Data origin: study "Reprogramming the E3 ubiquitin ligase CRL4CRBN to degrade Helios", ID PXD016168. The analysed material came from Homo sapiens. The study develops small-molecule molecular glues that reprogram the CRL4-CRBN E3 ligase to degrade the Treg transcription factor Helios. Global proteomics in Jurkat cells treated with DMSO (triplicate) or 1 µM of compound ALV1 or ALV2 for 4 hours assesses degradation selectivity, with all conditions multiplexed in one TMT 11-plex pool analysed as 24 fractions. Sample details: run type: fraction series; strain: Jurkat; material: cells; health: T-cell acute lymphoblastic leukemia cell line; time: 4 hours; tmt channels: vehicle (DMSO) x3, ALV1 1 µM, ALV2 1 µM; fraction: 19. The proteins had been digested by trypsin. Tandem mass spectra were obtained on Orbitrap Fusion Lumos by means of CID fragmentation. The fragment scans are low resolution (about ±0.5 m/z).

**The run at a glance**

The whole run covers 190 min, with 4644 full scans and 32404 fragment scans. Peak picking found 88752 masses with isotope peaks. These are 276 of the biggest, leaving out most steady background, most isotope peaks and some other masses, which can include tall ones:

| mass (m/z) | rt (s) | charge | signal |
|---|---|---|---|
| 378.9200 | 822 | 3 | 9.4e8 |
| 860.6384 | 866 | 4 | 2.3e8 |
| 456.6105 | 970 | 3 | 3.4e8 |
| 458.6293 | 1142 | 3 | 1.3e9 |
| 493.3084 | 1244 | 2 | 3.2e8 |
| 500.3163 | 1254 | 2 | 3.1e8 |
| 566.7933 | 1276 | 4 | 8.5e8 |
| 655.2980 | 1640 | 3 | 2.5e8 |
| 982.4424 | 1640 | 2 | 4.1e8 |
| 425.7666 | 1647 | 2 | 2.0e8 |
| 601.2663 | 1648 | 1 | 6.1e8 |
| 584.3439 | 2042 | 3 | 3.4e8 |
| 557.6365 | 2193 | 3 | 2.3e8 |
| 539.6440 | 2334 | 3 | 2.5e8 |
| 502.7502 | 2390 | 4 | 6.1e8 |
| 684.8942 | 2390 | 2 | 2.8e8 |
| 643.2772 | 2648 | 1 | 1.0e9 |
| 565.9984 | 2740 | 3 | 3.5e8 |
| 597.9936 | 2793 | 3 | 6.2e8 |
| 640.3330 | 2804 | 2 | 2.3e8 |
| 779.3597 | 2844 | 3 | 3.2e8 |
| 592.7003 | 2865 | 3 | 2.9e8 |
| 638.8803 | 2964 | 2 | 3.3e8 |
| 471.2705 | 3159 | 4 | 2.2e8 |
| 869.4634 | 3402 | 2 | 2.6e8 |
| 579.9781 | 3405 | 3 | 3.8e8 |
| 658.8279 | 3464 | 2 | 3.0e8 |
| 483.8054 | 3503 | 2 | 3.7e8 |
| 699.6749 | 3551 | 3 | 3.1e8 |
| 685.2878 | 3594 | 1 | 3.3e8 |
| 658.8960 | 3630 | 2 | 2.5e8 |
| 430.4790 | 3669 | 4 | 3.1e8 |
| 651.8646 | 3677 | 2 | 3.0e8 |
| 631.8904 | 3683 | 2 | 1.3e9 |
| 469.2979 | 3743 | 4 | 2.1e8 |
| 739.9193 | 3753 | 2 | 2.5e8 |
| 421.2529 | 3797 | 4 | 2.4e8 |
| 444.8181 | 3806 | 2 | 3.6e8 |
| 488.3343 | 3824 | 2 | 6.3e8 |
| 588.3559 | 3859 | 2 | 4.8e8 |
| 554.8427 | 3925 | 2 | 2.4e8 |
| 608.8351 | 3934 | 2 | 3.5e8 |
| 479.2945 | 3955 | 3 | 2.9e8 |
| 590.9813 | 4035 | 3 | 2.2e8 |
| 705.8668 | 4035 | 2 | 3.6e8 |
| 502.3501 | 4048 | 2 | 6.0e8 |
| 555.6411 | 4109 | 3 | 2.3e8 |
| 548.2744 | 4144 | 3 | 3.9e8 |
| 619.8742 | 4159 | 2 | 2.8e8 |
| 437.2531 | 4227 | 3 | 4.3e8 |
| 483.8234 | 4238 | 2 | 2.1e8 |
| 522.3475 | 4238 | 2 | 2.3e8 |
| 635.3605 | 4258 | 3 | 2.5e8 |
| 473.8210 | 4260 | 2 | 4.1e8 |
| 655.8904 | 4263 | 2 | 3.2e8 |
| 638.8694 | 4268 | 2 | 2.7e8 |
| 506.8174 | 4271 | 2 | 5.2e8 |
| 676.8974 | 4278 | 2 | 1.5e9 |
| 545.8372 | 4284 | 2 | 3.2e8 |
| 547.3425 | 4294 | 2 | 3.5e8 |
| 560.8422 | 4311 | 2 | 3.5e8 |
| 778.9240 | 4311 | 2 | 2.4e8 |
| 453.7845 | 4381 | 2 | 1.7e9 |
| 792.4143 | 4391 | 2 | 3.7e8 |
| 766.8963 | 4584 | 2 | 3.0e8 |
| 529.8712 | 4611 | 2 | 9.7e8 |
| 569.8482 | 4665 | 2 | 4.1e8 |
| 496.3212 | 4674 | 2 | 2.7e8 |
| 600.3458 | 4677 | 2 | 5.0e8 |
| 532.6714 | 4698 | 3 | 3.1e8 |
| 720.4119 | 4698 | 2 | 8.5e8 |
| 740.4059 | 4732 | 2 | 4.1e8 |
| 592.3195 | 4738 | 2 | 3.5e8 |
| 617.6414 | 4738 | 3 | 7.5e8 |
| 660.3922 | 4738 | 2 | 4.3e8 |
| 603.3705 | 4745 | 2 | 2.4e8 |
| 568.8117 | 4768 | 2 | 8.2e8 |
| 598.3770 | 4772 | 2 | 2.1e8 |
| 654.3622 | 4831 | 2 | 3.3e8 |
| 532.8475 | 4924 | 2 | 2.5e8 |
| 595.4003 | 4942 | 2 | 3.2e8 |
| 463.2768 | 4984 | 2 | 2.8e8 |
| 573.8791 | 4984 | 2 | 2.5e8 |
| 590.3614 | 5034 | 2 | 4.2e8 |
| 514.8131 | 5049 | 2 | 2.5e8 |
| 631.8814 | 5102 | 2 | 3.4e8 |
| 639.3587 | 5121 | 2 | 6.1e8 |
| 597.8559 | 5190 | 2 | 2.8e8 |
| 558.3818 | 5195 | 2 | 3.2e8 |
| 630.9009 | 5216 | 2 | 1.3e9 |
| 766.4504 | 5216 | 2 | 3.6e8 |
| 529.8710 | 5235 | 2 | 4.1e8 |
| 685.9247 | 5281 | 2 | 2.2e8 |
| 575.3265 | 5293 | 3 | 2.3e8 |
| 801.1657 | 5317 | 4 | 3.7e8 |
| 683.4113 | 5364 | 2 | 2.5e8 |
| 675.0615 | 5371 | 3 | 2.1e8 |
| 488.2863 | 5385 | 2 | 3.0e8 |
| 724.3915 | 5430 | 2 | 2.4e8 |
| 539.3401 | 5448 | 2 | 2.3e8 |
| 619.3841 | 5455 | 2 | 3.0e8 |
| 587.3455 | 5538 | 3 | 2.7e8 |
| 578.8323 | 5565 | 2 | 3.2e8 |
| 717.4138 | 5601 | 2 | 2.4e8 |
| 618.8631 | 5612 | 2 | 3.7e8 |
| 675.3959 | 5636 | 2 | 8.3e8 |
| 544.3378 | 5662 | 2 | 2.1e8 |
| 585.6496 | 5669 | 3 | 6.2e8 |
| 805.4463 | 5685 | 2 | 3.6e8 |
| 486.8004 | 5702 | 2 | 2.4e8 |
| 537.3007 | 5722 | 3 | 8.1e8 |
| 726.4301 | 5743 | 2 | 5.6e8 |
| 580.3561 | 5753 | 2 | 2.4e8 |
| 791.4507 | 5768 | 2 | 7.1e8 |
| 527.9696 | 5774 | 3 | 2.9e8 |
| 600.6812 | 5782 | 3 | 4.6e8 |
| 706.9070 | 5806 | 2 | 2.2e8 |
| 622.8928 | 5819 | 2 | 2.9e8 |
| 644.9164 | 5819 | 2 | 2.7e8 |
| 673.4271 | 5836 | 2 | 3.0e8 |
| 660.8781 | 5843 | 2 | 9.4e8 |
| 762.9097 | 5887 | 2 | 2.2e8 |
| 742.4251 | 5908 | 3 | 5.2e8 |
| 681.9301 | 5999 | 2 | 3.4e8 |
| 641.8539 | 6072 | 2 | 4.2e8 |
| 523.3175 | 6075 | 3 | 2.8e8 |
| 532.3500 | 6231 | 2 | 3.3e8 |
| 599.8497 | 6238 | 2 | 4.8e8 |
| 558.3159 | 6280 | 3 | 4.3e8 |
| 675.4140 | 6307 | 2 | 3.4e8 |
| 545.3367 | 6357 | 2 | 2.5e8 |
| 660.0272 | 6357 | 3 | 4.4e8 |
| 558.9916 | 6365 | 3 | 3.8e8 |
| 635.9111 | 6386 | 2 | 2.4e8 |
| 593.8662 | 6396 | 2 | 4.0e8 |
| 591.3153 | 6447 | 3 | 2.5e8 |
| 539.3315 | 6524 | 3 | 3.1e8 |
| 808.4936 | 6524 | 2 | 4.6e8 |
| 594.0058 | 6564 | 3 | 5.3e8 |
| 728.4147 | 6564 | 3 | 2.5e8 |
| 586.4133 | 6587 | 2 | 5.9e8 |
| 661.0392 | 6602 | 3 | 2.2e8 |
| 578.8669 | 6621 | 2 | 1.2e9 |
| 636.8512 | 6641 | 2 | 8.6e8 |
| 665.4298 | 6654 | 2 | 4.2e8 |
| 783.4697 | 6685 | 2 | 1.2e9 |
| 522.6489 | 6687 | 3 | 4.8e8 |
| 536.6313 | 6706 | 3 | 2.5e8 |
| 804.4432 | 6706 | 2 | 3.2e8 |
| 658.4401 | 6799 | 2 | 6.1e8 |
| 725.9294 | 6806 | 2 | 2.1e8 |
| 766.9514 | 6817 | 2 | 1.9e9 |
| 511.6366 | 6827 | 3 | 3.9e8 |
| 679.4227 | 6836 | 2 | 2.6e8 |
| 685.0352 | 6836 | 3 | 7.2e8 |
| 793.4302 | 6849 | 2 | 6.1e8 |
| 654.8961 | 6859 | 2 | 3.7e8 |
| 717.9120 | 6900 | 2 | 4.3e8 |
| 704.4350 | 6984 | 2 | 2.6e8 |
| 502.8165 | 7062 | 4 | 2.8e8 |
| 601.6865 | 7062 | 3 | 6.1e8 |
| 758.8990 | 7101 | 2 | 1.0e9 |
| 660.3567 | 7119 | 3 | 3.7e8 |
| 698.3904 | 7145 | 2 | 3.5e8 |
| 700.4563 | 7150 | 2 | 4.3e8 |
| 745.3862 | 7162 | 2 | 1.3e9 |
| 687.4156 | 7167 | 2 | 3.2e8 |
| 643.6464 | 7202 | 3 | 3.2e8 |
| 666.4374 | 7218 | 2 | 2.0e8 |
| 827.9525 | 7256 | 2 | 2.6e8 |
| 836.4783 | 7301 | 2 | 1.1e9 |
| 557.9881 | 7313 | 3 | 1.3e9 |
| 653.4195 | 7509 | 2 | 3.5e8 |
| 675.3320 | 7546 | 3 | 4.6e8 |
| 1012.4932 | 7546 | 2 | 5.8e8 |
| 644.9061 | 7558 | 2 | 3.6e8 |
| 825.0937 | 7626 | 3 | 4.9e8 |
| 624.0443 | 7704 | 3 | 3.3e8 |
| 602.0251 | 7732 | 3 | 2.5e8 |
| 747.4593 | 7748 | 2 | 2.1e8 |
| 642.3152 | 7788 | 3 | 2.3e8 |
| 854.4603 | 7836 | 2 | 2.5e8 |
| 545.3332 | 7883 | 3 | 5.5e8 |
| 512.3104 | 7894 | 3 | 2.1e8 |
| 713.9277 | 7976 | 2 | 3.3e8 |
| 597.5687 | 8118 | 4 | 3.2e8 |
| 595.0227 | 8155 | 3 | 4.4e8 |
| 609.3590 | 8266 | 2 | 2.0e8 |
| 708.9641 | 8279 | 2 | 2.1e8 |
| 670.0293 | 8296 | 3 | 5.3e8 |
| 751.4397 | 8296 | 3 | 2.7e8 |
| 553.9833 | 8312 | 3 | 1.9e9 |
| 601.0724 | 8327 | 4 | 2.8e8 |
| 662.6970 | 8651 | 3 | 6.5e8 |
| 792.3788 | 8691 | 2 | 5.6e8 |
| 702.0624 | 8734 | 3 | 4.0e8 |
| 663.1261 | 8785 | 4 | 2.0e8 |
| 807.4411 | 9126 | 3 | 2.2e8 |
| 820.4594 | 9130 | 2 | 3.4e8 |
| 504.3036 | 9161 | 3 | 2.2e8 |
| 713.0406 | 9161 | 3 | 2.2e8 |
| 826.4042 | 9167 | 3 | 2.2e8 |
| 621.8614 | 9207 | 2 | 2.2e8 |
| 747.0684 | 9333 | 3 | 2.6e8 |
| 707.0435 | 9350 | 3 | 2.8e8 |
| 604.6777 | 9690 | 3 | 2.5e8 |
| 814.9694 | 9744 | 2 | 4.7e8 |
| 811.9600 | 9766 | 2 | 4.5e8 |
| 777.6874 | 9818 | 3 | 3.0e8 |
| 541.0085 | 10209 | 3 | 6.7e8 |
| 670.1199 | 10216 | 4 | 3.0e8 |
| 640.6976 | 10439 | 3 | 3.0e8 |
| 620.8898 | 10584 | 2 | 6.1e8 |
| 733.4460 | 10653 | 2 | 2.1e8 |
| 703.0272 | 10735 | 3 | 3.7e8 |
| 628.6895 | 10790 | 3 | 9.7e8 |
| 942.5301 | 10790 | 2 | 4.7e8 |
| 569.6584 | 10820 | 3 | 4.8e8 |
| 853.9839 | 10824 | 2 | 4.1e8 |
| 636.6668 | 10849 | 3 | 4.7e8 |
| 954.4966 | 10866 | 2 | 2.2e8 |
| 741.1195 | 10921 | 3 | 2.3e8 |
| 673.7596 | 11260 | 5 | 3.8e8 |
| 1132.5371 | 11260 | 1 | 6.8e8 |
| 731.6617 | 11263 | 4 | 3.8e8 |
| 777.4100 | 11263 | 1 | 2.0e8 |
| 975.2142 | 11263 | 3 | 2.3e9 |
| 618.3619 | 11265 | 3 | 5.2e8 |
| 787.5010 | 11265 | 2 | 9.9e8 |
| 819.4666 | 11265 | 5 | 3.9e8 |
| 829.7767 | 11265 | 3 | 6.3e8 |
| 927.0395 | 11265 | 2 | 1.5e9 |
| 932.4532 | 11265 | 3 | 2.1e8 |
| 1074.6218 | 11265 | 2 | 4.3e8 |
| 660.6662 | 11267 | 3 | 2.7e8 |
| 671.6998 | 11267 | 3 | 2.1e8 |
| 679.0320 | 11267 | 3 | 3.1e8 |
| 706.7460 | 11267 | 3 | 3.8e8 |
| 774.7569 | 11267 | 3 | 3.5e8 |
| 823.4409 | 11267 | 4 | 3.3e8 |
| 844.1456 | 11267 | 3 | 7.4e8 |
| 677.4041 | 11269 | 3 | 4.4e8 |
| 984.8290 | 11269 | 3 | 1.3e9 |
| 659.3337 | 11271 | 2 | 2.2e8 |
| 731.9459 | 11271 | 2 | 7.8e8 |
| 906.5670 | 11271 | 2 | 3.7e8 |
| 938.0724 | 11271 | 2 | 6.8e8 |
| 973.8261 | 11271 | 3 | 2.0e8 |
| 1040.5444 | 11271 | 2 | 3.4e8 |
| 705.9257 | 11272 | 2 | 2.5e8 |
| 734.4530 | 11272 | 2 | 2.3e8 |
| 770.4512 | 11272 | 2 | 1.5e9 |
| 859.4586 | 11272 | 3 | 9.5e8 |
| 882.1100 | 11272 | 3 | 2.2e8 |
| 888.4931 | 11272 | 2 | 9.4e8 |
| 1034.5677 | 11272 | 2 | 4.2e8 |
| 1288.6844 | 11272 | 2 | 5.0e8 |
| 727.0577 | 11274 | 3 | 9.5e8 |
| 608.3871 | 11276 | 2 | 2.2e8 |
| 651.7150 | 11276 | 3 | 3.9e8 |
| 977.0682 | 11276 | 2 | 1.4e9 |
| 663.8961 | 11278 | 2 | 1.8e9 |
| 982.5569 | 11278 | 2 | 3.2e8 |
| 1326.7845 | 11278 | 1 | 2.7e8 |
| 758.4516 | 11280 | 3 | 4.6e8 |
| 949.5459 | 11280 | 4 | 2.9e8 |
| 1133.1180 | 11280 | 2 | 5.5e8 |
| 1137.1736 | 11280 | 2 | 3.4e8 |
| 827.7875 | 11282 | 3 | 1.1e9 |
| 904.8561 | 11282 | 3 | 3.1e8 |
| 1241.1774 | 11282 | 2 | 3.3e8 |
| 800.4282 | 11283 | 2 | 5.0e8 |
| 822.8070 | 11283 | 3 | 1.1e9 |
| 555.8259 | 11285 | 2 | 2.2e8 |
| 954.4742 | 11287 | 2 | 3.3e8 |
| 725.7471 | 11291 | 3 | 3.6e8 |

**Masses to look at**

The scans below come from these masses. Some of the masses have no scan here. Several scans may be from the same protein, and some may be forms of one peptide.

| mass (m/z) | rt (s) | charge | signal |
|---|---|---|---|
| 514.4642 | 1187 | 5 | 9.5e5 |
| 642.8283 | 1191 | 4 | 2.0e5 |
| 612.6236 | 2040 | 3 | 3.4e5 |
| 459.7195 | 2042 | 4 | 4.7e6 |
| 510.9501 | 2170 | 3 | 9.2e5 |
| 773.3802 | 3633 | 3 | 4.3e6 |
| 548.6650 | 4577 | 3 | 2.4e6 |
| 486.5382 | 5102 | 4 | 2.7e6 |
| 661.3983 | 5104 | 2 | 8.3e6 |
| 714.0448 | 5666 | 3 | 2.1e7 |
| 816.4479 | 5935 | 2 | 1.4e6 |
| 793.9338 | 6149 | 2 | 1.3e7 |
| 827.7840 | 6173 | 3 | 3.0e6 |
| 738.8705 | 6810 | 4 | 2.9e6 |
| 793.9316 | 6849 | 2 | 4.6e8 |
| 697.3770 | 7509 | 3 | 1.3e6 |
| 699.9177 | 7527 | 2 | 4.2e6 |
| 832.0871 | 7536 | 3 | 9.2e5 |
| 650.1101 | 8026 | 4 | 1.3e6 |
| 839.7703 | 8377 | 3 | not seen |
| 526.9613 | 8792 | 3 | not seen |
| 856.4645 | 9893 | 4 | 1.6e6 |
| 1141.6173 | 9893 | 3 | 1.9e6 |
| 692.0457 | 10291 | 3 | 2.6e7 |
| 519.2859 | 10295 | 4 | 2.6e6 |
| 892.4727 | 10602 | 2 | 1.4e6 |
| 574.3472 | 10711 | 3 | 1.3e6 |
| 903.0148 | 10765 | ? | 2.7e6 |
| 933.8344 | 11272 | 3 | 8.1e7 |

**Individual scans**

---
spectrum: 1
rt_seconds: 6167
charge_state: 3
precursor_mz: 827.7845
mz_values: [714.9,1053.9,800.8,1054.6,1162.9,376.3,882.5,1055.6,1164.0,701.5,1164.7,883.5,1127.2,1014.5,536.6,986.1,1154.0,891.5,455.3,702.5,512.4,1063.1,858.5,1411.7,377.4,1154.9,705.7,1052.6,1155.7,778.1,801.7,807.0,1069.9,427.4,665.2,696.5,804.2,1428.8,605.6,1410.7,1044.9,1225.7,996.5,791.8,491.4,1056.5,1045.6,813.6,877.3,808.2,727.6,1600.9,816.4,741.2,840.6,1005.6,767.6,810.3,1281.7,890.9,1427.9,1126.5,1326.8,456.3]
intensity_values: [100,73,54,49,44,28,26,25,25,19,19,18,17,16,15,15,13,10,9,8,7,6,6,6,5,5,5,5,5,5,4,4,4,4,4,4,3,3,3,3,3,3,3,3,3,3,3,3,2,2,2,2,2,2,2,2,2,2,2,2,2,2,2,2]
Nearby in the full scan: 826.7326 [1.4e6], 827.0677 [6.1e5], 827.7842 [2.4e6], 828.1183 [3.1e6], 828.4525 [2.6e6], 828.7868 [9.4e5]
What each peak is: 376.3 y1 +K[+229.1629]; 491.4 y2 +D; 701.5 y4 +PL; 536.6 y7++ +LTR; 665.2 y10++ +GAE; 1427.9 y11 +V; 714.9 y11++; 800.8 y13++ +GD; 1014.5 y18++; 455.3 b2 +[+229.1629]-PQ; 512.4 b3 +G; 696.5 b5 +PS; 767.6 b6 +A; 882.5 b7 +D; 1054.6 b9 +GD; 1281.7 b12 +VGA; 1410.7 b13 +E; 1053.9 b19++; 840.6 y5-NH3; 804.2 b15-H2O++; 427.4 a2; 377.4 y1 iso1; 456.3 b2 iso1; 702.5 y4 iso1; 883.5 b7 iso1; 1055.6 b9 iso1
Peptide call: [+229.1629]-PQGPSADGDVGAELTRPLDK[+229.1629]
Match probability: 0.99

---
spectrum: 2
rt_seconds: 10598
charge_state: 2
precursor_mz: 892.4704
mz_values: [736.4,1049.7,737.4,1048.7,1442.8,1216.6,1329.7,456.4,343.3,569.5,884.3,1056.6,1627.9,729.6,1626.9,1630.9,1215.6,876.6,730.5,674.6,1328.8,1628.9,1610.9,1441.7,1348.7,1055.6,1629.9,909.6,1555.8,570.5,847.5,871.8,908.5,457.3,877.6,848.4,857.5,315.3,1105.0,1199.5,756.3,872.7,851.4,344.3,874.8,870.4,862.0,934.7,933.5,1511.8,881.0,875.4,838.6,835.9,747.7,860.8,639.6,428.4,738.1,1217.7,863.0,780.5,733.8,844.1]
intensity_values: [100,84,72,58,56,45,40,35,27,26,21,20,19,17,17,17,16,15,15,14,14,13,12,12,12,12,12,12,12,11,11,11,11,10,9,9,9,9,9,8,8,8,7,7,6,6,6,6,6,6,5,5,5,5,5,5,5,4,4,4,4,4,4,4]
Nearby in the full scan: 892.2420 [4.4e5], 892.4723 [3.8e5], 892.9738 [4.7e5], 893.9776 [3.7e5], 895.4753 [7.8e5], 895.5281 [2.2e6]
What each peak is: 736.4 y6; 851.4 y7 +D; 908.5 y8 +G; 1055.6 y9 +F; 1215.6 y10 +C[+57.0215]; 1328.8 y11 +L; 1441.7 y12 +L; 343.3 b1 +[+229.1629]-L; 456.4 b2 +L; 569.5 b3 +L; 729.6 b4 +C[+57.0215]; 876.6 b5 +F; 1048.7 b7 +GD; 1329.7 b10-H2O; 315.3 a1; 428.4 a2; 884.3 p-NH3++; 457.3 b2 iso1; 570.5 b3 iso1; 877.6 b5 iso1
Peptide call: [+229.1629]-LLLC[+57.0215]FGDGNQYVR
Match probability: 0.99

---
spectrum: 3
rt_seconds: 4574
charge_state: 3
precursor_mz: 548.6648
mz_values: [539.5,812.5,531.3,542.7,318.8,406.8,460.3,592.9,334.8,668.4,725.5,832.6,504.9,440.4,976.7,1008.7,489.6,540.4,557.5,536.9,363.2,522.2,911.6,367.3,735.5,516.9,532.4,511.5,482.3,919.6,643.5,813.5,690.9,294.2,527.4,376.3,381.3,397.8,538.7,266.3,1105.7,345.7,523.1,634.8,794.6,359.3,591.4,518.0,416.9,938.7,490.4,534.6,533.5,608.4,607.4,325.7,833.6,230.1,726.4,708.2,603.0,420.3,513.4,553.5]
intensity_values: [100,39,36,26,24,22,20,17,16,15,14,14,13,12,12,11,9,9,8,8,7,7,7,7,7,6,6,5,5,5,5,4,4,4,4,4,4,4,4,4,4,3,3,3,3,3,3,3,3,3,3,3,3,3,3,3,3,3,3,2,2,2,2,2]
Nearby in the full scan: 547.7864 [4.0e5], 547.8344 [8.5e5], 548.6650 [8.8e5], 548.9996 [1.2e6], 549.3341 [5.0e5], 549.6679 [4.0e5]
What each peak is: 359.3 y3 +IAR; 460.3 y4 +T; 531.3 y5 +A; 668.4 y6 +H; 334.8 y6++; 725.5 y7 +G; 812.5 y8 +S; 406.8 y8++; 911.6 y9 +V; 1008.7 y10 +P; 504.9 y10++; 1105.7 y11 +P; 553.5 y11++; 603.0 y12++ +V; 440.4 b2 +[+229.1629]-PL; 539.5 b3 +V; 318.8 b4++ +P; 832.6 b6 +PV; 919.6 b7 +S; 976.7 b8 +G; 557.5 b9++ +H; 592.9 b10++ +A; 643.5 b11++ +T; 735.5 b13++ +IA; 513.4 y5-H2O; 511.5 a3; 542.7 p-H2O+++; 532.4 y5 iso1; 540.4 b3 iso1; 726.4 y7 iso1; 813.5 y8 iso1; 833.6 b6 iso1
Peptide call: [+229.1629]-PLVPPVSGHATIAR
Match probability: 0.99

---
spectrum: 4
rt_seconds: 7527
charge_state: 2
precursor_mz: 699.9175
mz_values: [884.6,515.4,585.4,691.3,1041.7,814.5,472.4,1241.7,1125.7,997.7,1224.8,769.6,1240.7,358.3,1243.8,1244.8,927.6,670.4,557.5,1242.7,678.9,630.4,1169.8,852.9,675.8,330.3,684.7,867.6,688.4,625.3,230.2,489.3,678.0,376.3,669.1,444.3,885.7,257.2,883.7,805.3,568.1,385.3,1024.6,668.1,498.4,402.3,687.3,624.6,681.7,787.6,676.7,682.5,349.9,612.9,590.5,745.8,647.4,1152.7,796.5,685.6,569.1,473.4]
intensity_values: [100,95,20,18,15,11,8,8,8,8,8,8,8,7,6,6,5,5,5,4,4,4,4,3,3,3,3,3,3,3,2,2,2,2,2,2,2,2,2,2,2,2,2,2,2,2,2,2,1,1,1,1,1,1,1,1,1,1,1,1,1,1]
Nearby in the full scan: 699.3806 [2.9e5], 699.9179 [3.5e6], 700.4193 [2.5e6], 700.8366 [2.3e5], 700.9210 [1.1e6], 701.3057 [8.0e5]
What each peak is: 402.3 y3 +QVR; 515.4 y4 +I; 630.4 y5 +D; 814.5 y7 +LA; 927.6 y8 +L; 1041.7 y9 +N; 358.3 b1 +[+229.1629]-Q; 472.4 b2 +N; 585.4 b3 +L; 769.6 b5 +LA; 884.6 b6 +D; 997.7 b7 +I; 1125.7 b8 +Q; 1224.8 b9 +V; 867.6 b6-NH3; 330.3 a1; 444.3 a2; 557.5 a3; 691.3 p-H2O++; 473.4 b2 iso1; 885.7 b6 iso1
Peptide call: [+229.1629]-QNLLADIQVR
Match probability: 0.99

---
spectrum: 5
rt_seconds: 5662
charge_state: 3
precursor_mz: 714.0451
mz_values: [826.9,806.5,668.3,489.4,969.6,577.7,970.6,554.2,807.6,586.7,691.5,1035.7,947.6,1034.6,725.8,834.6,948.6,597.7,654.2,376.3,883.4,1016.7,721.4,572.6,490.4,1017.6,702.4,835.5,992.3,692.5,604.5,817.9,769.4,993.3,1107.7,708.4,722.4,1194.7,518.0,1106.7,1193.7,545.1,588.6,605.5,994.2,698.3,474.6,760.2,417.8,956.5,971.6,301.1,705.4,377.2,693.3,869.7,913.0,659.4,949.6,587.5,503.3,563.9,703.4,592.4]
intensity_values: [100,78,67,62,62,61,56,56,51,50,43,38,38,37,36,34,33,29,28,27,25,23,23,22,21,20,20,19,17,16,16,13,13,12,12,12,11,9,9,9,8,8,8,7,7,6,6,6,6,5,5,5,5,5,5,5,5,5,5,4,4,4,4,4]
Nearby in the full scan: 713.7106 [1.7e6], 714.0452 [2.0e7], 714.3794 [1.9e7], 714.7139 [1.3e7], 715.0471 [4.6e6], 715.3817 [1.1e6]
What each peak is: 489.4 y2 +IK[+229.1629]; 604.5 y3 +D; 691.5 y4 +S; 806.5 y5 +D; 969.6 y6 +Y; 1106.7 y7 +H; 554.2 y7++; 1193.7 y8 +S; 597.7 y8++; 654.2 y9++ +L; 592.4 b4; 721.4 b5 +E; 834.6 b6 +L; 947.6 b7 +L; 474.6 b7++; 1034.6 b8 +S; 518.0 b8++; 586.7 b9++ +H; 668.3 b10++ +Y; 725.8 b11++ +D; 769.4 b12++ +S; 883.4 b14++ +DI; 588.6 y8-H2O++; 1016.7 b8-H2O; 376.3 y1 or a2; 708.4 p-H2O+++; 490.4 y2 iso1; 605.5 y3 iso1; 692.5 y4 iso1; 722.4 b5 iso1; 807.6 y5 iso1; 835.5 b6 iso1
Peptide call: [+229.1629]-SSSTELLSHYDSDIK[+229.1629]
Match probability: 0.99

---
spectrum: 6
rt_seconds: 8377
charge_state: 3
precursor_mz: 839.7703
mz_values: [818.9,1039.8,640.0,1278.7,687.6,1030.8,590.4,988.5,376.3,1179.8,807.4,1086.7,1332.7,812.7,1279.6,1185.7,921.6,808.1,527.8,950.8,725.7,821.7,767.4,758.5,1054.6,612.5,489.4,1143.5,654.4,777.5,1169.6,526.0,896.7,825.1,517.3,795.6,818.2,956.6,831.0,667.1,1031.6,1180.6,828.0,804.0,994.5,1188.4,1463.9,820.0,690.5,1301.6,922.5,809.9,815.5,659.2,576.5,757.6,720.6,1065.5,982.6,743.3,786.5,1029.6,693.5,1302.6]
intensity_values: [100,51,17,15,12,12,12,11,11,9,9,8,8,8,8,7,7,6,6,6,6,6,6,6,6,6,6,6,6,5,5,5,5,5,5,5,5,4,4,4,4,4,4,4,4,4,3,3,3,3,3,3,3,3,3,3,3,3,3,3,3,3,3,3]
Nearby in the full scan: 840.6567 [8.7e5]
What each peak is: none
Peptide call: none found

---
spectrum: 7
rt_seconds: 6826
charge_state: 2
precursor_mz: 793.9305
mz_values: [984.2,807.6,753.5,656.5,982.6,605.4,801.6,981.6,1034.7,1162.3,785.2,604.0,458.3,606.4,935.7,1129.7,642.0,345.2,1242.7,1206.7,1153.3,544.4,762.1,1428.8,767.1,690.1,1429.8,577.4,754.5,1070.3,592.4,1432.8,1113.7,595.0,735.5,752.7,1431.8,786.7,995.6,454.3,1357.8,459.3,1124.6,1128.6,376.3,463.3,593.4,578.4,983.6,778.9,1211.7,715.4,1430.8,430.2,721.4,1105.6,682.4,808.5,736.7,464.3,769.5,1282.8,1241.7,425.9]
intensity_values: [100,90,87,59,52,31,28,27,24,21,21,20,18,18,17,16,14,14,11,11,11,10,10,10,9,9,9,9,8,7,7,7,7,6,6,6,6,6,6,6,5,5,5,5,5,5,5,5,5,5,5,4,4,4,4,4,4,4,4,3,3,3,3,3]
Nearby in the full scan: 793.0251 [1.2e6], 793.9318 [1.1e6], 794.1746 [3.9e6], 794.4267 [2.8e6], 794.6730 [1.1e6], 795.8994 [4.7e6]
What each peak is: none
Peptide call: not identified

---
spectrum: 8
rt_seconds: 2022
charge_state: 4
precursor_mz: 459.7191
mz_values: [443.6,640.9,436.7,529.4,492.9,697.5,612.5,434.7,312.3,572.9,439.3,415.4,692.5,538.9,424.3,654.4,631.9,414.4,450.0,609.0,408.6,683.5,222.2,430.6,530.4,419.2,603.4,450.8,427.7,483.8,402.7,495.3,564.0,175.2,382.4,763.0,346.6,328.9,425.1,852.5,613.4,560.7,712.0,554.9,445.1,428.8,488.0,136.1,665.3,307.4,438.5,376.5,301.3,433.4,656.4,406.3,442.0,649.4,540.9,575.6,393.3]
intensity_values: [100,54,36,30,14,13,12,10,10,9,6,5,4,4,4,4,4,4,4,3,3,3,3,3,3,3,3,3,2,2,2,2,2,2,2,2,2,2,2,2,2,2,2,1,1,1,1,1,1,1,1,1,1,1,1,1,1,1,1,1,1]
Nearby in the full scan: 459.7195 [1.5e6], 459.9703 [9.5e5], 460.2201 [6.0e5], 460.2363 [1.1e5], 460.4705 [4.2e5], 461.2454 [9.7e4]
What each peak is: 312.3 y2 +HR; 222.2 y3++ +M; 424.3 y7++; 492.9 y8++ +H; 572.9 y9++ +C[+57.0215]; 654.4 y10++ +Y; 436.7 y10+++; 414.4 b2 +[+229.1629]-AL; 529.4 b3 +D; 692.5 b4 +Y; 495.3 b6++ +C[+57.0215]H; 538.9 b7++ +S; 612.5 b8++ +M[+15.9949]; 640.9 b9++ +G; 697.5 b10++ +I; 415.4 y7-H2O++; 483.8 y8-H2O++; 603.4 b8-H2O++; 631.9 b9-H2O++; 530.4 b3 iso1
Peptide call: [+229.1629]-ALDYC[+57.0215]HSM[+15.9949]GIMHR
Match probability: 0.99

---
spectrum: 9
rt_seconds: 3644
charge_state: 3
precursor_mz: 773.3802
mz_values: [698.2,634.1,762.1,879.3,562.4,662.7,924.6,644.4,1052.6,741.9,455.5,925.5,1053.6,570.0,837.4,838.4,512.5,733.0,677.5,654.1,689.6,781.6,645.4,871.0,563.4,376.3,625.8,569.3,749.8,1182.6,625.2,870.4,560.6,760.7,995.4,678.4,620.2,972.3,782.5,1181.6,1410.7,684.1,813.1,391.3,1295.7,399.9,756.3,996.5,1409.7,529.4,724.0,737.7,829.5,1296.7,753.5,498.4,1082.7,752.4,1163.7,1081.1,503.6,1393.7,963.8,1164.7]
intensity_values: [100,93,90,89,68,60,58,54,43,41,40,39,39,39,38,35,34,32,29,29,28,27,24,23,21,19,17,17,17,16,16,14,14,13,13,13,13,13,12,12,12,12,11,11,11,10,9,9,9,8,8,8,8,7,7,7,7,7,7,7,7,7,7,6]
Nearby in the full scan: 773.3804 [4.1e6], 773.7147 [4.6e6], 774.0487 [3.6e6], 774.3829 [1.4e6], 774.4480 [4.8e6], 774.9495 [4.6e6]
What each peak is: 376.3 y1 +K[+229.1629]; 562.4 y2 +W; 677.5 y3 +D; 837.4 y4 +C[+57.0215]; 924.6 y5 +S; 995.4 y6 +A; 498.4 y6++; 1052.6 y7 +G; 1181.6 y8 +E; 1295.7 y9 +N; 1409.7 y10 +N; 529.4 b3 +[+229.1629]-SVL; 644.4 b4 +D; 781.6 b5 +H; 391.3 b5++; 455.5 b6++ +Q; 512.5 b7++ +N; 569.3 b8++ +N; 634.1 b9++ +E; 662.7 b10++ +G; 698.2 b11++ +A; 879.3 b14++ +SC[+57.0215]D; 972.3 b15++ +W; 1163.7 y8-H2O; 560.6 b8-H2O++; 753.5 a5; 563.4 y2 iso1; 645.4 b4 iso1; 678.4 y3 iso1; 782.5 b5 iso1; 925.5 y5 iso1; 996.5 y6 iso1; 1296.7 y9 iso1
Peptide call: [+229.1629]-SVLDHQNNEGASC[+57.0215]DWK[+229.1629]
Match probability: 0.99

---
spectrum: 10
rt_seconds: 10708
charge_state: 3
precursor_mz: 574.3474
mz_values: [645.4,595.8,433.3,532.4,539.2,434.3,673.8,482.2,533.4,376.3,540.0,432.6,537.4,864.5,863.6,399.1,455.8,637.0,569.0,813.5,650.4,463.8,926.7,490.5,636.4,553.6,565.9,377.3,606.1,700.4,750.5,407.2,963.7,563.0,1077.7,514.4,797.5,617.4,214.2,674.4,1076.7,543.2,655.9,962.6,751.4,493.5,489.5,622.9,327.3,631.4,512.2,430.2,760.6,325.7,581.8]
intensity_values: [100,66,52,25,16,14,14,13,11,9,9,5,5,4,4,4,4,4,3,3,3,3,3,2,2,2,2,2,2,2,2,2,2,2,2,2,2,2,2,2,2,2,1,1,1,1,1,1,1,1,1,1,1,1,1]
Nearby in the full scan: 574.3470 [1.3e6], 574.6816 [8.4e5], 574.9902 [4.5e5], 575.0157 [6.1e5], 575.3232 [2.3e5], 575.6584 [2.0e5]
What each peak is: 376.3 y1 +K[+229.1629]; 433.3 y2 +G; 532.4 y3 +V; 645.4 y4 +L; 750.5 b4; 863.6 b5 +I; 432.6 b5++; 962.6 b6 +V; 482.2 b6++; 1076.7 b7 +N; 539.2 b7++; 595.8 b8++ +L; 673.8 b10++ +VG; 377.3 y1 iso1; 434.3 y2 iso1; 533.4 y3 iso1
Peptide call: [+229.1629]-EEYVIVNLVGK[+229.1629]
Match probability: 0.99

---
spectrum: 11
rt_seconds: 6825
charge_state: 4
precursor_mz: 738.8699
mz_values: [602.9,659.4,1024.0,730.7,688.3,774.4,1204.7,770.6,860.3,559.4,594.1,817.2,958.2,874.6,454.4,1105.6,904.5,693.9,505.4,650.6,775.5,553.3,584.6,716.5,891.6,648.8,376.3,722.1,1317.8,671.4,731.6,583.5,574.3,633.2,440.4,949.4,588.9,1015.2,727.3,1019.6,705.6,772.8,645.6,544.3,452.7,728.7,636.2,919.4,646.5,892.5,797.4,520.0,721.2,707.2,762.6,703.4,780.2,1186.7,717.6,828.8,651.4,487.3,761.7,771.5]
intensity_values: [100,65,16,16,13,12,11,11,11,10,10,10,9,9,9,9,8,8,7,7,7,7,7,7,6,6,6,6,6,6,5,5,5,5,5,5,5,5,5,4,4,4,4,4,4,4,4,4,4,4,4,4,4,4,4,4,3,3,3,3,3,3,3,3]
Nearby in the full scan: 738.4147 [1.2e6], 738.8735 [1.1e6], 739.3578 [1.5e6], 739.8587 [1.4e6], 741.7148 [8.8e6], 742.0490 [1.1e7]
What each peak is: 376.3 y1 +K[+229.1629]; 505.4 y2 +E; 762.6 y4 +EQ; 891.6 y5 +E; 1019.6 y6 +Q; 958.2 y13++; 1024.0 y14++ +M; 671.4 b4; 770.6 b5 +V; 454.4 b6++ +H; 705.6 b10++; 688.3 b15+++; 774.4 b17+++ +EE; 817.2 b18+++ +Q; 874.6 b13++ or y5-NH3; 771.5 b5 iso1; 892.5 y5 iso1
Peptide call: [+229.1629]-DVINVHMEELSNHWQEEQEK[+229.1629]
Match probability: 0.99

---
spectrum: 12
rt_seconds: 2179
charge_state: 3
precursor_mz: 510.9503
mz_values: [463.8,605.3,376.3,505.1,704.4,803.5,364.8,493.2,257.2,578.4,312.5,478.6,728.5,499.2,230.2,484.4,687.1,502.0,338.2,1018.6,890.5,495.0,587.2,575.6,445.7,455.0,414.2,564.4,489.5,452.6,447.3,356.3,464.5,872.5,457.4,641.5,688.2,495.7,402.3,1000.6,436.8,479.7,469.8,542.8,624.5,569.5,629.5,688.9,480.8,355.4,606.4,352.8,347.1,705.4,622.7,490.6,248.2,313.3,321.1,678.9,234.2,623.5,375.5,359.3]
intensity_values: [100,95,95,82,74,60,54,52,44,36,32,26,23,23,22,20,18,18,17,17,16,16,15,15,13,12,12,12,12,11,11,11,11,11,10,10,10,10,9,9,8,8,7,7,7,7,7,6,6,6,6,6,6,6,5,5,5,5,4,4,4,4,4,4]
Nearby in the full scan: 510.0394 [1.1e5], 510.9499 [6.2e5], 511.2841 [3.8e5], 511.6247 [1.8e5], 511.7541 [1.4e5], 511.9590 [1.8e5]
What each peak is: 376.3 y1 +K[+229.1629]; 257.2 y2++ +H; 641.5 y3 +Q; 728.5 y4 +S; 364.8 y4++; 414.2 y5++ +V; 463.8 y6++ +V; 605.3 b3 +[+229.1629]-EMD; 704.4 b4 +V; 352.8 b4++; 803.5 b5 +V; 402.3 b5++; 890.5 b6 +S; 445.7 b6++; 1018.6 b7 +Q; 578.4 b8++ +H; 624.5 y3-NH3; 455.0 y6-H2O++; 872.5 b6-H2O; 436.8 b6-H2O++; 1000.6 b7-H2O; 569.5 b8-H2O++; 505.1 p-H2O+++; 606.4 b3 iso1; 705.4 b4 iso1
Peptide call: [+229.1629]-EMDVVSQHK[+229.1629]
Match probability: 0.99

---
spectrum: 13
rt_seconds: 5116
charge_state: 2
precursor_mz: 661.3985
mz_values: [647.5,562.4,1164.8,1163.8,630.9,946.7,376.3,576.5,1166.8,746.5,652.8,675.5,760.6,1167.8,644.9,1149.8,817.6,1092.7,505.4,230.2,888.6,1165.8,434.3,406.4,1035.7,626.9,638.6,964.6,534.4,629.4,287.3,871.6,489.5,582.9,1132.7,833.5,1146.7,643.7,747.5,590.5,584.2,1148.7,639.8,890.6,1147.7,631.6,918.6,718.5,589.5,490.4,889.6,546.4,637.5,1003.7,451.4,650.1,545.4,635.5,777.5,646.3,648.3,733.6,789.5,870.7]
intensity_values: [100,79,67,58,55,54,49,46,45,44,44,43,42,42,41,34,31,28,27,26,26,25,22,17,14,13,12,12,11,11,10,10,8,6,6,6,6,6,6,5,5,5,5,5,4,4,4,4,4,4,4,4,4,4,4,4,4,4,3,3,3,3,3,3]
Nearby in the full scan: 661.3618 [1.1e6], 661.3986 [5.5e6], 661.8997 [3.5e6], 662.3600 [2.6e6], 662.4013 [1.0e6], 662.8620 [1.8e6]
What each peak is: 376.3 y1 +K[+229.1629]; 505.4 y2 +E; 576.5 y3 +A; 647.5 y4 +A; 760.6 y5 +I; 888.6 y6 +Q; 1035.7 y7 +F; 287.3 b1 +[+229.1629]-G; 434.3 b2 +F; 562.4 b3 +Q; 675.5 b4 +I; 746.5 b5 +A; 817.6 b6 +A; 946.7 b7 +E; 629.4 y4-H2O; 870.7 y6-H2O; 871.6 y6-NH3; 545.4 b3-NH3; 406.4 a2; 534.4 a3; 718.5 a5; 789.5 a6; 918.6 a7; 652.8 p-H2O++; 648.3 y4 iso1; 747.5 b5 iso1; 889.6 y6 iso1
Peptide call: [+229.1629]-GFQIAAEK[+229.1629]
Match probability: 0.99

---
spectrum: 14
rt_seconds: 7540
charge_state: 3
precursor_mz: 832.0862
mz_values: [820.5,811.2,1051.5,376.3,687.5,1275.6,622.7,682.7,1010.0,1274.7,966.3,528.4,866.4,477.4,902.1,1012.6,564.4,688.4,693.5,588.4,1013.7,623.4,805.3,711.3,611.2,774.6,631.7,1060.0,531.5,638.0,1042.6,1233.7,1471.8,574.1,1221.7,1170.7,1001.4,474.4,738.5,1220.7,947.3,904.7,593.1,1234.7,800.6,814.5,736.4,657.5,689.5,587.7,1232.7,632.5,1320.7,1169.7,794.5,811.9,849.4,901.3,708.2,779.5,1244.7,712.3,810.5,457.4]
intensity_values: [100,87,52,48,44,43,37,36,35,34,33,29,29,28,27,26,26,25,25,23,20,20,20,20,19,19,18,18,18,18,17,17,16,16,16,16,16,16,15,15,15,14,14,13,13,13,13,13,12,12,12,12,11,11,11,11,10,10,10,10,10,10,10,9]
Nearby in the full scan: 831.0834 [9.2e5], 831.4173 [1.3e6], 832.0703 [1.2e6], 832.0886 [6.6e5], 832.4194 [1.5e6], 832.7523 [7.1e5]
What each peak is: 376.3 y1 +K[+229.1629]; 477.4 y2 +T; 564.4 y3 +S; 693.5 y4 +E; 1220.7 y9; 611.2 y9++; 904.7 y14++; 687.5 b4; 1274.7 b9; 638.0 b9++; 966.3 b15++; 1060.0 b17++ +ST; 738.5 y11-H2O++; 531.5 a3; 688.4 b4 iso1
Peptide call: [+229.1629]-VTEQPGC[+57.0215]C[+57.0215]LPVMEAESTK[+229.1629]
Match probability: 0.90

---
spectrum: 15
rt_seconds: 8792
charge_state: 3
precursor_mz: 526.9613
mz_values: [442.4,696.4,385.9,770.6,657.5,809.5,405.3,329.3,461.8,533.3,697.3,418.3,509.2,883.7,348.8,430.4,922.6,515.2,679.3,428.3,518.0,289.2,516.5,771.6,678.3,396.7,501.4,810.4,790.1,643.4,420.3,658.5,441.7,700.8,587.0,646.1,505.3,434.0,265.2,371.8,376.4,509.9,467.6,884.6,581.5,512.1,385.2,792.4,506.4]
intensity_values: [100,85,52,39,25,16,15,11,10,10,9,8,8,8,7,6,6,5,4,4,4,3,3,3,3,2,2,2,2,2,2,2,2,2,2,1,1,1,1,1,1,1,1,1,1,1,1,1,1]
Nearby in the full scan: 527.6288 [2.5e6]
What each peak is: 289.2 y2 +NR; 418.3 y3 +E; 533.3 y4 +D; 696.4 y5 +Y; 348.8 y5++; 809.5 y6 +I; 405.3 y6++; 922.6 y7 +I; 461.8 y7++; 430.4 b2 +[+229.1629]-SL; 657.5 b4 +VQ; 329.3 b4++; 770.6 b5 +I; 385.9 b5++; 883.7 b6 +I; 442.4 b6++; 679.3 y5-NH3; 501.4 a3; 658.5 b4 iso1; 697.3 y5 iso1; 771.6 b5 iso1; 810.4 y6 iso1; 884.6 b6 iso1
Peptide call: [+229.1629]-SLVQIIYDENR
Match probability: 0.60
Other candidates: [+229.1629]-SIVQIIYDENR (confidence 0.40)
These differ only by I and L, which have the same mass.

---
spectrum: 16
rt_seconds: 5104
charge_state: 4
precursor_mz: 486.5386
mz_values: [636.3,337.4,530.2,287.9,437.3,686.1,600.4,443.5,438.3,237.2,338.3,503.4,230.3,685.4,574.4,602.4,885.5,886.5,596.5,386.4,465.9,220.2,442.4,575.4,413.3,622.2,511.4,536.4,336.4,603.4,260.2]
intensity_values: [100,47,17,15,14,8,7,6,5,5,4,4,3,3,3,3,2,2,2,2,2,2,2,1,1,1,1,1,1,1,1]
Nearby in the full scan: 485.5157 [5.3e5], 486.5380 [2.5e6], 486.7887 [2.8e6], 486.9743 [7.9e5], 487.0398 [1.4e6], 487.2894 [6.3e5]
What each peak is: 437.3 y3 +VYR; 287.9 y4++ +H; 337.4 y5++ +V; 885.5 y7 +PD; 443.5 y7++; 442.4 b2 +[+229.1629]-VL; 602.4 b3 +C[+57.0215]; 636.3 b7++; 685.4 b8++ +V; 530.2 b5++ or b10-H2O+++; 438.3 y3 iso1; 603.4 b3 iso1
Peptide call: [+229.1629]-VLC[+57.0215]VK[+229.1629]PDVHVYR
Match probability: 0.99

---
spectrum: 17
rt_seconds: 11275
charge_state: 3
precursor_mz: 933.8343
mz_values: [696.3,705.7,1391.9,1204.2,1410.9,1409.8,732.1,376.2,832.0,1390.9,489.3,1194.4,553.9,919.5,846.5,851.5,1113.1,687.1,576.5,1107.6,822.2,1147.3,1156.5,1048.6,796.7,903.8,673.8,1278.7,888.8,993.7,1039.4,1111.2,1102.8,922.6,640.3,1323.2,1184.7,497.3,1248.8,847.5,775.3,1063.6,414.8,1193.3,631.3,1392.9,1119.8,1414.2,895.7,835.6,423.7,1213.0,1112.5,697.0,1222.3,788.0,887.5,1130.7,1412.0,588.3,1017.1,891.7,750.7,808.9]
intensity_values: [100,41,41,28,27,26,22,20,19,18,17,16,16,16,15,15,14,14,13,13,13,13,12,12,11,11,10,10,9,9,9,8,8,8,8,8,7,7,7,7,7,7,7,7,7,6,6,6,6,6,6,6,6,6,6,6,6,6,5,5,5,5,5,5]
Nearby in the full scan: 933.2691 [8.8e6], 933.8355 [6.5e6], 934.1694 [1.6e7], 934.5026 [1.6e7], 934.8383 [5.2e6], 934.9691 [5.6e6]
What each peak is: 376.2 y1 +K[+229.1629]; 489.3 y2 +I; 576.5 y3 +S; 1409.8 y10; 1063.6 y17++; 775.3 b5; 846.5 b6 +A; 993.7 b7 +F; 553.9 b8++ +L; 1390.9 b11 +GNL; 696.3 b11++; 1156.5 b19++; 1213.0 b20++ +I; 1184.7 y19-H2O++; 687.1 b11-H2O++; 1147.3 b19-H2O++; 705.7 y10++ or y4; 1410.9 y10 iso1
Peptide call: [+229.1629]-SPPYTAFLGNLPYDVTEESIK[+229.1629]
Match probability: 0.99

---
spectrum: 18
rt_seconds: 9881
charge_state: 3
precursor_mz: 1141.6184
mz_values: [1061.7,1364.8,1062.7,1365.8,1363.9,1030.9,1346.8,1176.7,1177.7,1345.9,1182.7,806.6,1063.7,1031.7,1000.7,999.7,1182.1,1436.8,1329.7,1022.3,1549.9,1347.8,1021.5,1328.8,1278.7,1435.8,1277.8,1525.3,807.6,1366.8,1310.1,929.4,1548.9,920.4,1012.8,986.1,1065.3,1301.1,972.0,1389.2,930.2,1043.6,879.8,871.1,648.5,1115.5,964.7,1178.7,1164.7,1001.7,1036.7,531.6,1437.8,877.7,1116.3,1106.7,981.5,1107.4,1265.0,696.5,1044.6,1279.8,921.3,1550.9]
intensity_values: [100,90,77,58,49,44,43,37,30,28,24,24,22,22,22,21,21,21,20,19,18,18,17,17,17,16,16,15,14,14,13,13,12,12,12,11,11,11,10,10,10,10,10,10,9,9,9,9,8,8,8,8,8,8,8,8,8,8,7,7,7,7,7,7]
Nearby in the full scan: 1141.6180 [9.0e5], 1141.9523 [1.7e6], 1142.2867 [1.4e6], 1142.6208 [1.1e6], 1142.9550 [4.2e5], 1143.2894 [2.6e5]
What each peak is: 648.5 y4; 806.6 y6 +GT; 877.7 y7 +A; 964.7 y8 +S; 1061.7 y9 +P; 531.6 y9++; 1176.7 y10 +D; 1277.8 y11 +T; 1364.8 y12 +S; 1435.8 y13 +A; 1548.9 y14 +I; 1030.9 y19++; 1363.9 b12; 1182.1 b22++; 1345.9 b12-H2O; 879.8 b16-H2O++; 1346.8 b12-NH3 or y12-H2O; 807.6 y6 iso1; 1062.7 y9 iso1; 1177.7 y10 iso1; 1365.8 y12 iso1
Peptide call: NQQLHTVTLQTVPLTTVIASTDPSAGTGSQK[+229.1629]
Match probability: 0.90

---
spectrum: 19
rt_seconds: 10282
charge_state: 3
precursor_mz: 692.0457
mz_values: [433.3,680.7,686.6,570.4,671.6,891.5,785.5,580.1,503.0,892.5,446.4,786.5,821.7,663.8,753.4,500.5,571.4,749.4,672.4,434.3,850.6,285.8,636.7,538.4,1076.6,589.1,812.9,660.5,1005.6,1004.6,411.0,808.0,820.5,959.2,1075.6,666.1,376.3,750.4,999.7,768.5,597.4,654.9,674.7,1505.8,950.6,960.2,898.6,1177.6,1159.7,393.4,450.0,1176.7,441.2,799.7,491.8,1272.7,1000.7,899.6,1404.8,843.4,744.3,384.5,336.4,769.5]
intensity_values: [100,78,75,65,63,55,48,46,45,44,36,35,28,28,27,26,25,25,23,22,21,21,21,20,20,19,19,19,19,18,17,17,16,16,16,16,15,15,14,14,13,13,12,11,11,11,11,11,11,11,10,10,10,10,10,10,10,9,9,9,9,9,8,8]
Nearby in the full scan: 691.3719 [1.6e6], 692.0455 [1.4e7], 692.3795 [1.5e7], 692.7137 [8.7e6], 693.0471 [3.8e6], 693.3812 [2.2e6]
What each peak is: 376.3 y1 +K[+229.1629]; 433.3 y2 +G; 570.4 y3 +H; 285.8 y3++; 671.6 y4 +T; 336.4 y4++; 785.5 y5 +N; 393.4 y5++; 898.6 y6 +L; 450.0 y6++; 999.7 y7 +T; 500.5 y7++; 663.8 y11++; 843.4 y14++ +MLD; 749.4 b4; 820.5 b5 +A; 411.0 b5++; 891.5 b6 +A; 446.4 b6++; 1004.6 b7 +L; 503.0 b7++; 1075.6 b8 +A; 538.4 b8++; 1176.7 b9 +T; 589.1 b9++; 821.7 b13++; 580.1 b9-H2O++; 768.5 y5-NH3 or y13-H2O++; 434.3 y2 iso1; 571.4 y3 iso1; 750.4 b4 iso1; 1000.7 y7 iso1
Peptide call: [+229.1629]-C[+57.0215]MLDAALATLNTHGK[+229.1629]
Match probability: 0.99

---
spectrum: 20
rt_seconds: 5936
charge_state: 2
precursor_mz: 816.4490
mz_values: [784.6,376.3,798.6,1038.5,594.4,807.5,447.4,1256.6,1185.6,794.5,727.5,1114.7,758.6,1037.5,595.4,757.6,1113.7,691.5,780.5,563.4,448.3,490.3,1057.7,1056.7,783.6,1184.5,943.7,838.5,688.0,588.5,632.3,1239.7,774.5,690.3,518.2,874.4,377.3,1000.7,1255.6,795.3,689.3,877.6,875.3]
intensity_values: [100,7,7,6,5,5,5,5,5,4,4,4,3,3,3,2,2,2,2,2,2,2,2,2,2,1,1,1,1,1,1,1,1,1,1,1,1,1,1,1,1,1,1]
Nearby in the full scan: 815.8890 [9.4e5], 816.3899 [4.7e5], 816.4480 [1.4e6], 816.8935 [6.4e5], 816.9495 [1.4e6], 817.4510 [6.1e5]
What each peak is: 376.3 y1 +K[+229.1629]; 794.5 y5; 691.5 b4; 838.5 b5 +M[+15.9949]; 1256.6 b9; 807.5 p-H2O++; 377.3 y1 iso1
Peptide call: [+229.1629]-YGIQM[+15.9949]PSFSK[+229.1629]
Match probability: 0.75
Other candidates: [+229.1629]-FEFQADAFAK[+229.1629] (confidence 0.15)
More than one sequence is compatible with the scan.

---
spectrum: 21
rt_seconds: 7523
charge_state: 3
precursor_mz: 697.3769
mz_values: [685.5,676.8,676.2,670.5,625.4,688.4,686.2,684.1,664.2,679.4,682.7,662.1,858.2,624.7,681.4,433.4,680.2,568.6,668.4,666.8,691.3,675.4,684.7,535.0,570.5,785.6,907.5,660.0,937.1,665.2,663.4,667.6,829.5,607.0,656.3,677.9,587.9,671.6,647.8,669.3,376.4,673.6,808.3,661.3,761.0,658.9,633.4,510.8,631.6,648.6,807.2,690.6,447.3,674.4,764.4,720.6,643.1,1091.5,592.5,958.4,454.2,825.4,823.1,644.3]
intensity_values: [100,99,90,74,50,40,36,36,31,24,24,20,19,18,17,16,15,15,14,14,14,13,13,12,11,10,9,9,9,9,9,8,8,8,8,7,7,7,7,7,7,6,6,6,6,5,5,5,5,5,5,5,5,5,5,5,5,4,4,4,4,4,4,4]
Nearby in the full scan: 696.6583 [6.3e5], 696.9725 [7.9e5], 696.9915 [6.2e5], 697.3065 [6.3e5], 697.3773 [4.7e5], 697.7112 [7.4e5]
Against scan 19, this peptide measures about 15.99 Da heavier. The peaks in common include that scan's y1, y2, y3, y5 and y11++. Shifted by that mass, divided by the ion's charge: that scan's b6 to 907.5, b7++ to 510.8, b8 to 1091.5, b13++ to 829.5.
What each peak is: 376.4 y1 +K[+229.1629]; 433.4 y2 +G; 570.5 y3 +H; 785.6 y5 +NT; 592.5 y9++; 663.4 y11++ +AA; 907.5 b6; 510.8 b7++ +L; 1091.5 b8 +A; 761.0 b12++; 829.5 b13++ +H; 858.2 b14++ +G; 691.3 p-H2O+++
Peptide call: [+229.1629]-C[+57.0215]M[+15.9949]LDAALATLNTHGK[+229.1629]
Match probability: 0.90

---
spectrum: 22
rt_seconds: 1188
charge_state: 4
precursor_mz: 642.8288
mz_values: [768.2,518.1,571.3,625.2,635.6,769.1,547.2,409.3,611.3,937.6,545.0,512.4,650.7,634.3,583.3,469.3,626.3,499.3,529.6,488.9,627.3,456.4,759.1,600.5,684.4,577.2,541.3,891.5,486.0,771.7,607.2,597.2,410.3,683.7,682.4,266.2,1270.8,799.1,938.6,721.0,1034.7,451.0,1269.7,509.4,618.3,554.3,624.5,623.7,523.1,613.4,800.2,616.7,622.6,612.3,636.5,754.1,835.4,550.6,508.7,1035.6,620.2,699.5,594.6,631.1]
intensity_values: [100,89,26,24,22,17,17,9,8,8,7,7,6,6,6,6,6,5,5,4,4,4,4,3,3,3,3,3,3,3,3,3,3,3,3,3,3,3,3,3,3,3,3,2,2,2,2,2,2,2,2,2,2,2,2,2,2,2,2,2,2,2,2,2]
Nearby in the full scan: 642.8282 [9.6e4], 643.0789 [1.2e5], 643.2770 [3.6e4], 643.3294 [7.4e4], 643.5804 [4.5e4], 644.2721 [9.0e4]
What each peak is: 409.3 y3 +PHR; 611.3 y5 +SD; 682.4 y6 +A; 937.6 y9 +PAS; 469.3 y9++; 1034.7 y10 +P; 518.1 y10++; 625.2 b4; 1269.7 b10; 635.6 b10++; 768.2 b13++ +PPA; 571.3 b15-H2O+++ or b15-NH3+++; 410.3 y3 iso1; 612.3 y5 iso1; 626.3 b4 iso1; 938.6 y9 iso1; 1035.6 y10 iso1
Peptide call: [+229.1629]-NLAPHHASPDPPAPPASASDPHR
Match probability: 0.99

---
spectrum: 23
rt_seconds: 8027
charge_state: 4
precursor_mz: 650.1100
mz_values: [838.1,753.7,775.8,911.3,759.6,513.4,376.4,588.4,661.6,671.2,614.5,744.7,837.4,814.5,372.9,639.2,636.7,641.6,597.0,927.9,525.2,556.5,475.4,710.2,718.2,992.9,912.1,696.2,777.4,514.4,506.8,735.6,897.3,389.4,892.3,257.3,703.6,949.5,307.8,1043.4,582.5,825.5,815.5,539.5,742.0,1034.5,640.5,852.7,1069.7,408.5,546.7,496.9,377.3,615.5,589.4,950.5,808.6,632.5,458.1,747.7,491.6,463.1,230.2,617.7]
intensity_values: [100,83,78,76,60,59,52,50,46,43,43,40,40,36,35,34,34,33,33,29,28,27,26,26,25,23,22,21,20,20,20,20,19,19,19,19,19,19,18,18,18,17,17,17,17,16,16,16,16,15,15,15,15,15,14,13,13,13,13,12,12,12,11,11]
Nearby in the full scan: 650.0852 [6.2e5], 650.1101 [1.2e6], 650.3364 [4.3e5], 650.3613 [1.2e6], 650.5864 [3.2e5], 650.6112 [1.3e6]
What each peak is: 376.4 y1 +K[+229.1629]; 513.4 y2 +H; 257.3 y2++; 614.5 y3 +T; 307.8 y3++; 777.4 y4 +Y; 389.4 y4++; 463.1 y5++ +F; 808.6 y11++; 539.5 y11+++; 556.5 b6++; 636.7 b7++ +C[+57.0215]; 710.2 b8++ +F; 753.7 b9++ +S; 837.4 b11++ +PA; 911.3 b12++ +F; 992.9 b13++ +Y; 1043.4 b14++ +T; 640.5 b2-H2O; 852.7 b4-NH3; 377.3 y1 iso1; 514.4 y2 iso1; 615.5 y3 iso1
Peptide call: [+229.1629]-AK[+229.1629]PNLEC[+57.0215]FSPAFYTHK[+229.1629]
Match probability: 0.99

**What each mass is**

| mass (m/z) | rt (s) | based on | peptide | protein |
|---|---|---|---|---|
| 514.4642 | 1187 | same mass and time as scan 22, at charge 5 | [+229.1629]-NLAPHHASPDPPAPPASASDPHR | NCOR2 |
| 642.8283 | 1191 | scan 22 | [+229.1629]-NLAPHHASPDPPAPPASASDPHR | NCOR2 |
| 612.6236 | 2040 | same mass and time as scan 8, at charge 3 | [+229.1629]-ALDYC[+57.0215]HSM[+15.9949]GIMHR | CSNK2A1 (or a close relative) |
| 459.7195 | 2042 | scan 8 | [+229.1629]-ALDYC[+57.0215]HSM[+15.9949]GIMHR | CSNK2A1 (or a close relative) |
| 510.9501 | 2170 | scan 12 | [+229.1629]-EMDVVSQHK[+229.1629] | GCN1 |
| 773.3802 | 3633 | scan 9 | [+229.1629]-SVLDHQNNEGASC[+57.0215]DWK[+229.1629] | EME1 |
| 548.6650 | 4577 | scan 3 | [+229.1629]-PLVPPVSGHATIAR | NCOR2 |
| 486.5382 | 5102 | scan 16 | [+229.1629]-VLC[+57.0215]VK[+229.1629]PDVHVYR | NECAP2 |
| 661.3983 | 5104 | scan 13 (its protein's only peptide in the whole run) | [+229.1629]-GFQIAAEK[+229.1629] | IREB2 (rests on one peptide) |
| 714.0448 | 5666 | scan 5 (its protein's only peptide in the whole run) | [+229.1629]-SSSTELLSHYDSDIK[+229.1629] | ARHGAP15 (rests on one peptide) |
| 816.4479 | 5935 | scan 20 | [+229.1629]-YGIQM[+15.9949]PSFSK[+229.1629] (uncertain) | IQGAP2, if the peptide is right |
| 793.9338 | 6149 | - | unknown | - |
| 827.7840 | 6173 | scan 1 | [+229.1629]-PQGPSADGDVGAELTRPLDK[+229.1629] | SUPV3L1 |
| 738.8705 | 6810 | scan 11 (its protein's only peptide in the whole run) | [+229.1629]-DVINVHMEELSNHWQEEQEK[+229.1629] | SNRNP48 (rests on one peptide) |
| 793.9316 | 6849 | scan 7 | unknown | - |
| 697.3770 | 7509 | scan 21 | [+229.1629]-C[+57.0215]M[+15.9949]LDAALATLNTHGK[+229.1629] | GCN1 |
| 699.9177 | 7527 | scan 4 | [+229.1629]-QNLLADIQVR | EME1 |
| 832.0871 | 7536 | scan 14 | [+229.1629]-VTEQPGC[+57.0215]C[+57.0215]LPVMEAESTK[+229.1629] | AP4E1 |
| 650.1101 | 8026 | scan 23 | [+229.1629]-AK[+229.1629]PNLEC[+57.0215]FSPAFYTHK[+229.1629] | TRAF4 |
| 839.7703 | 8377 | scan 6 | unknown | - |
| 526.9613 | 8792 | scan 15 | [+229.1629]-SLVQIIYDENR (I or L uncertain) | NCOR2 (or a close relative) |
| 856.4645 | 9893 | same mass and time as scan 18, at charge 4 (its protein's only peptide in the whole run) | NQQLHTVTLQTVPLTTVIASTDPSAGTGSQK[+229.1629] | ELF1 (rests on one peptide) |
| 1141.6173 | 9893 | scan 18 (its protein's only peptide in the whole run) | NQQLHTVTLQTVPLTTVIASTDPSAGTGSQK[+229.1629] | ELF1 (rests on one peptide) |
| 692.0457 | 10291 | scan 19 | [+229.1629]-C[+57.0215]MLDAALATLNTHGK[+229.1629] | GCN1 |
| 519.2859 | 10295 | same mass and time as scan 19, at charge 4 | [+229.1629]-C[+57.0215]MLDAALATLNTHGK[+229.1629] | GCN1 |
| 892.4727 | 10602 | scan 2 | [+229.1629]-LLLC[+57.0215]FGDGNQYVR | GCN1 |
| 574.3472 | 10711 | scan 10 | [+229.1629]-EEYVIVNLVGK[+229.1629] | AP4E1 |
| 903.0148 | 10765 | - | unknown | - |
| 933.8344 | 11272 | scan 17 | [+229.1629]-SPPYTAFLGNLPYDVTEESIK[+229.1629] | EIF4B |

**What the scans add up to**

- Scans 2, 12, 19 and 21: 3 peptides of Stalled ribosome sensor GCN1 (GCN1, Q92616). These scans cover residues 212-220, 1275-1289 and 1464-1476 of its 2671 residues.
- Scans 3, 15 and 22: 3 peptides of Nuclear receptor corepressor 2 (NCOR2, Q9Y618). These scans cover residues 225-235, 1980-1993 and 1998-2020 of its 2514 residues. 1 of the peptides could also come from a close relative.
- Scans 4 and 9: 2 peptides of Structure-specific endonuclease subunit EME1 (EME1, Q96AY2). These scans cover residues 121-136 and 524-533 of its 570 residues.
- Scans 10 and 14: 2 peptides of AP-4 complex subunit epsilon-1 (AP4E1, Q9UPM8). These scans cover residues 422-432 and 969-986 of its 1137 residues.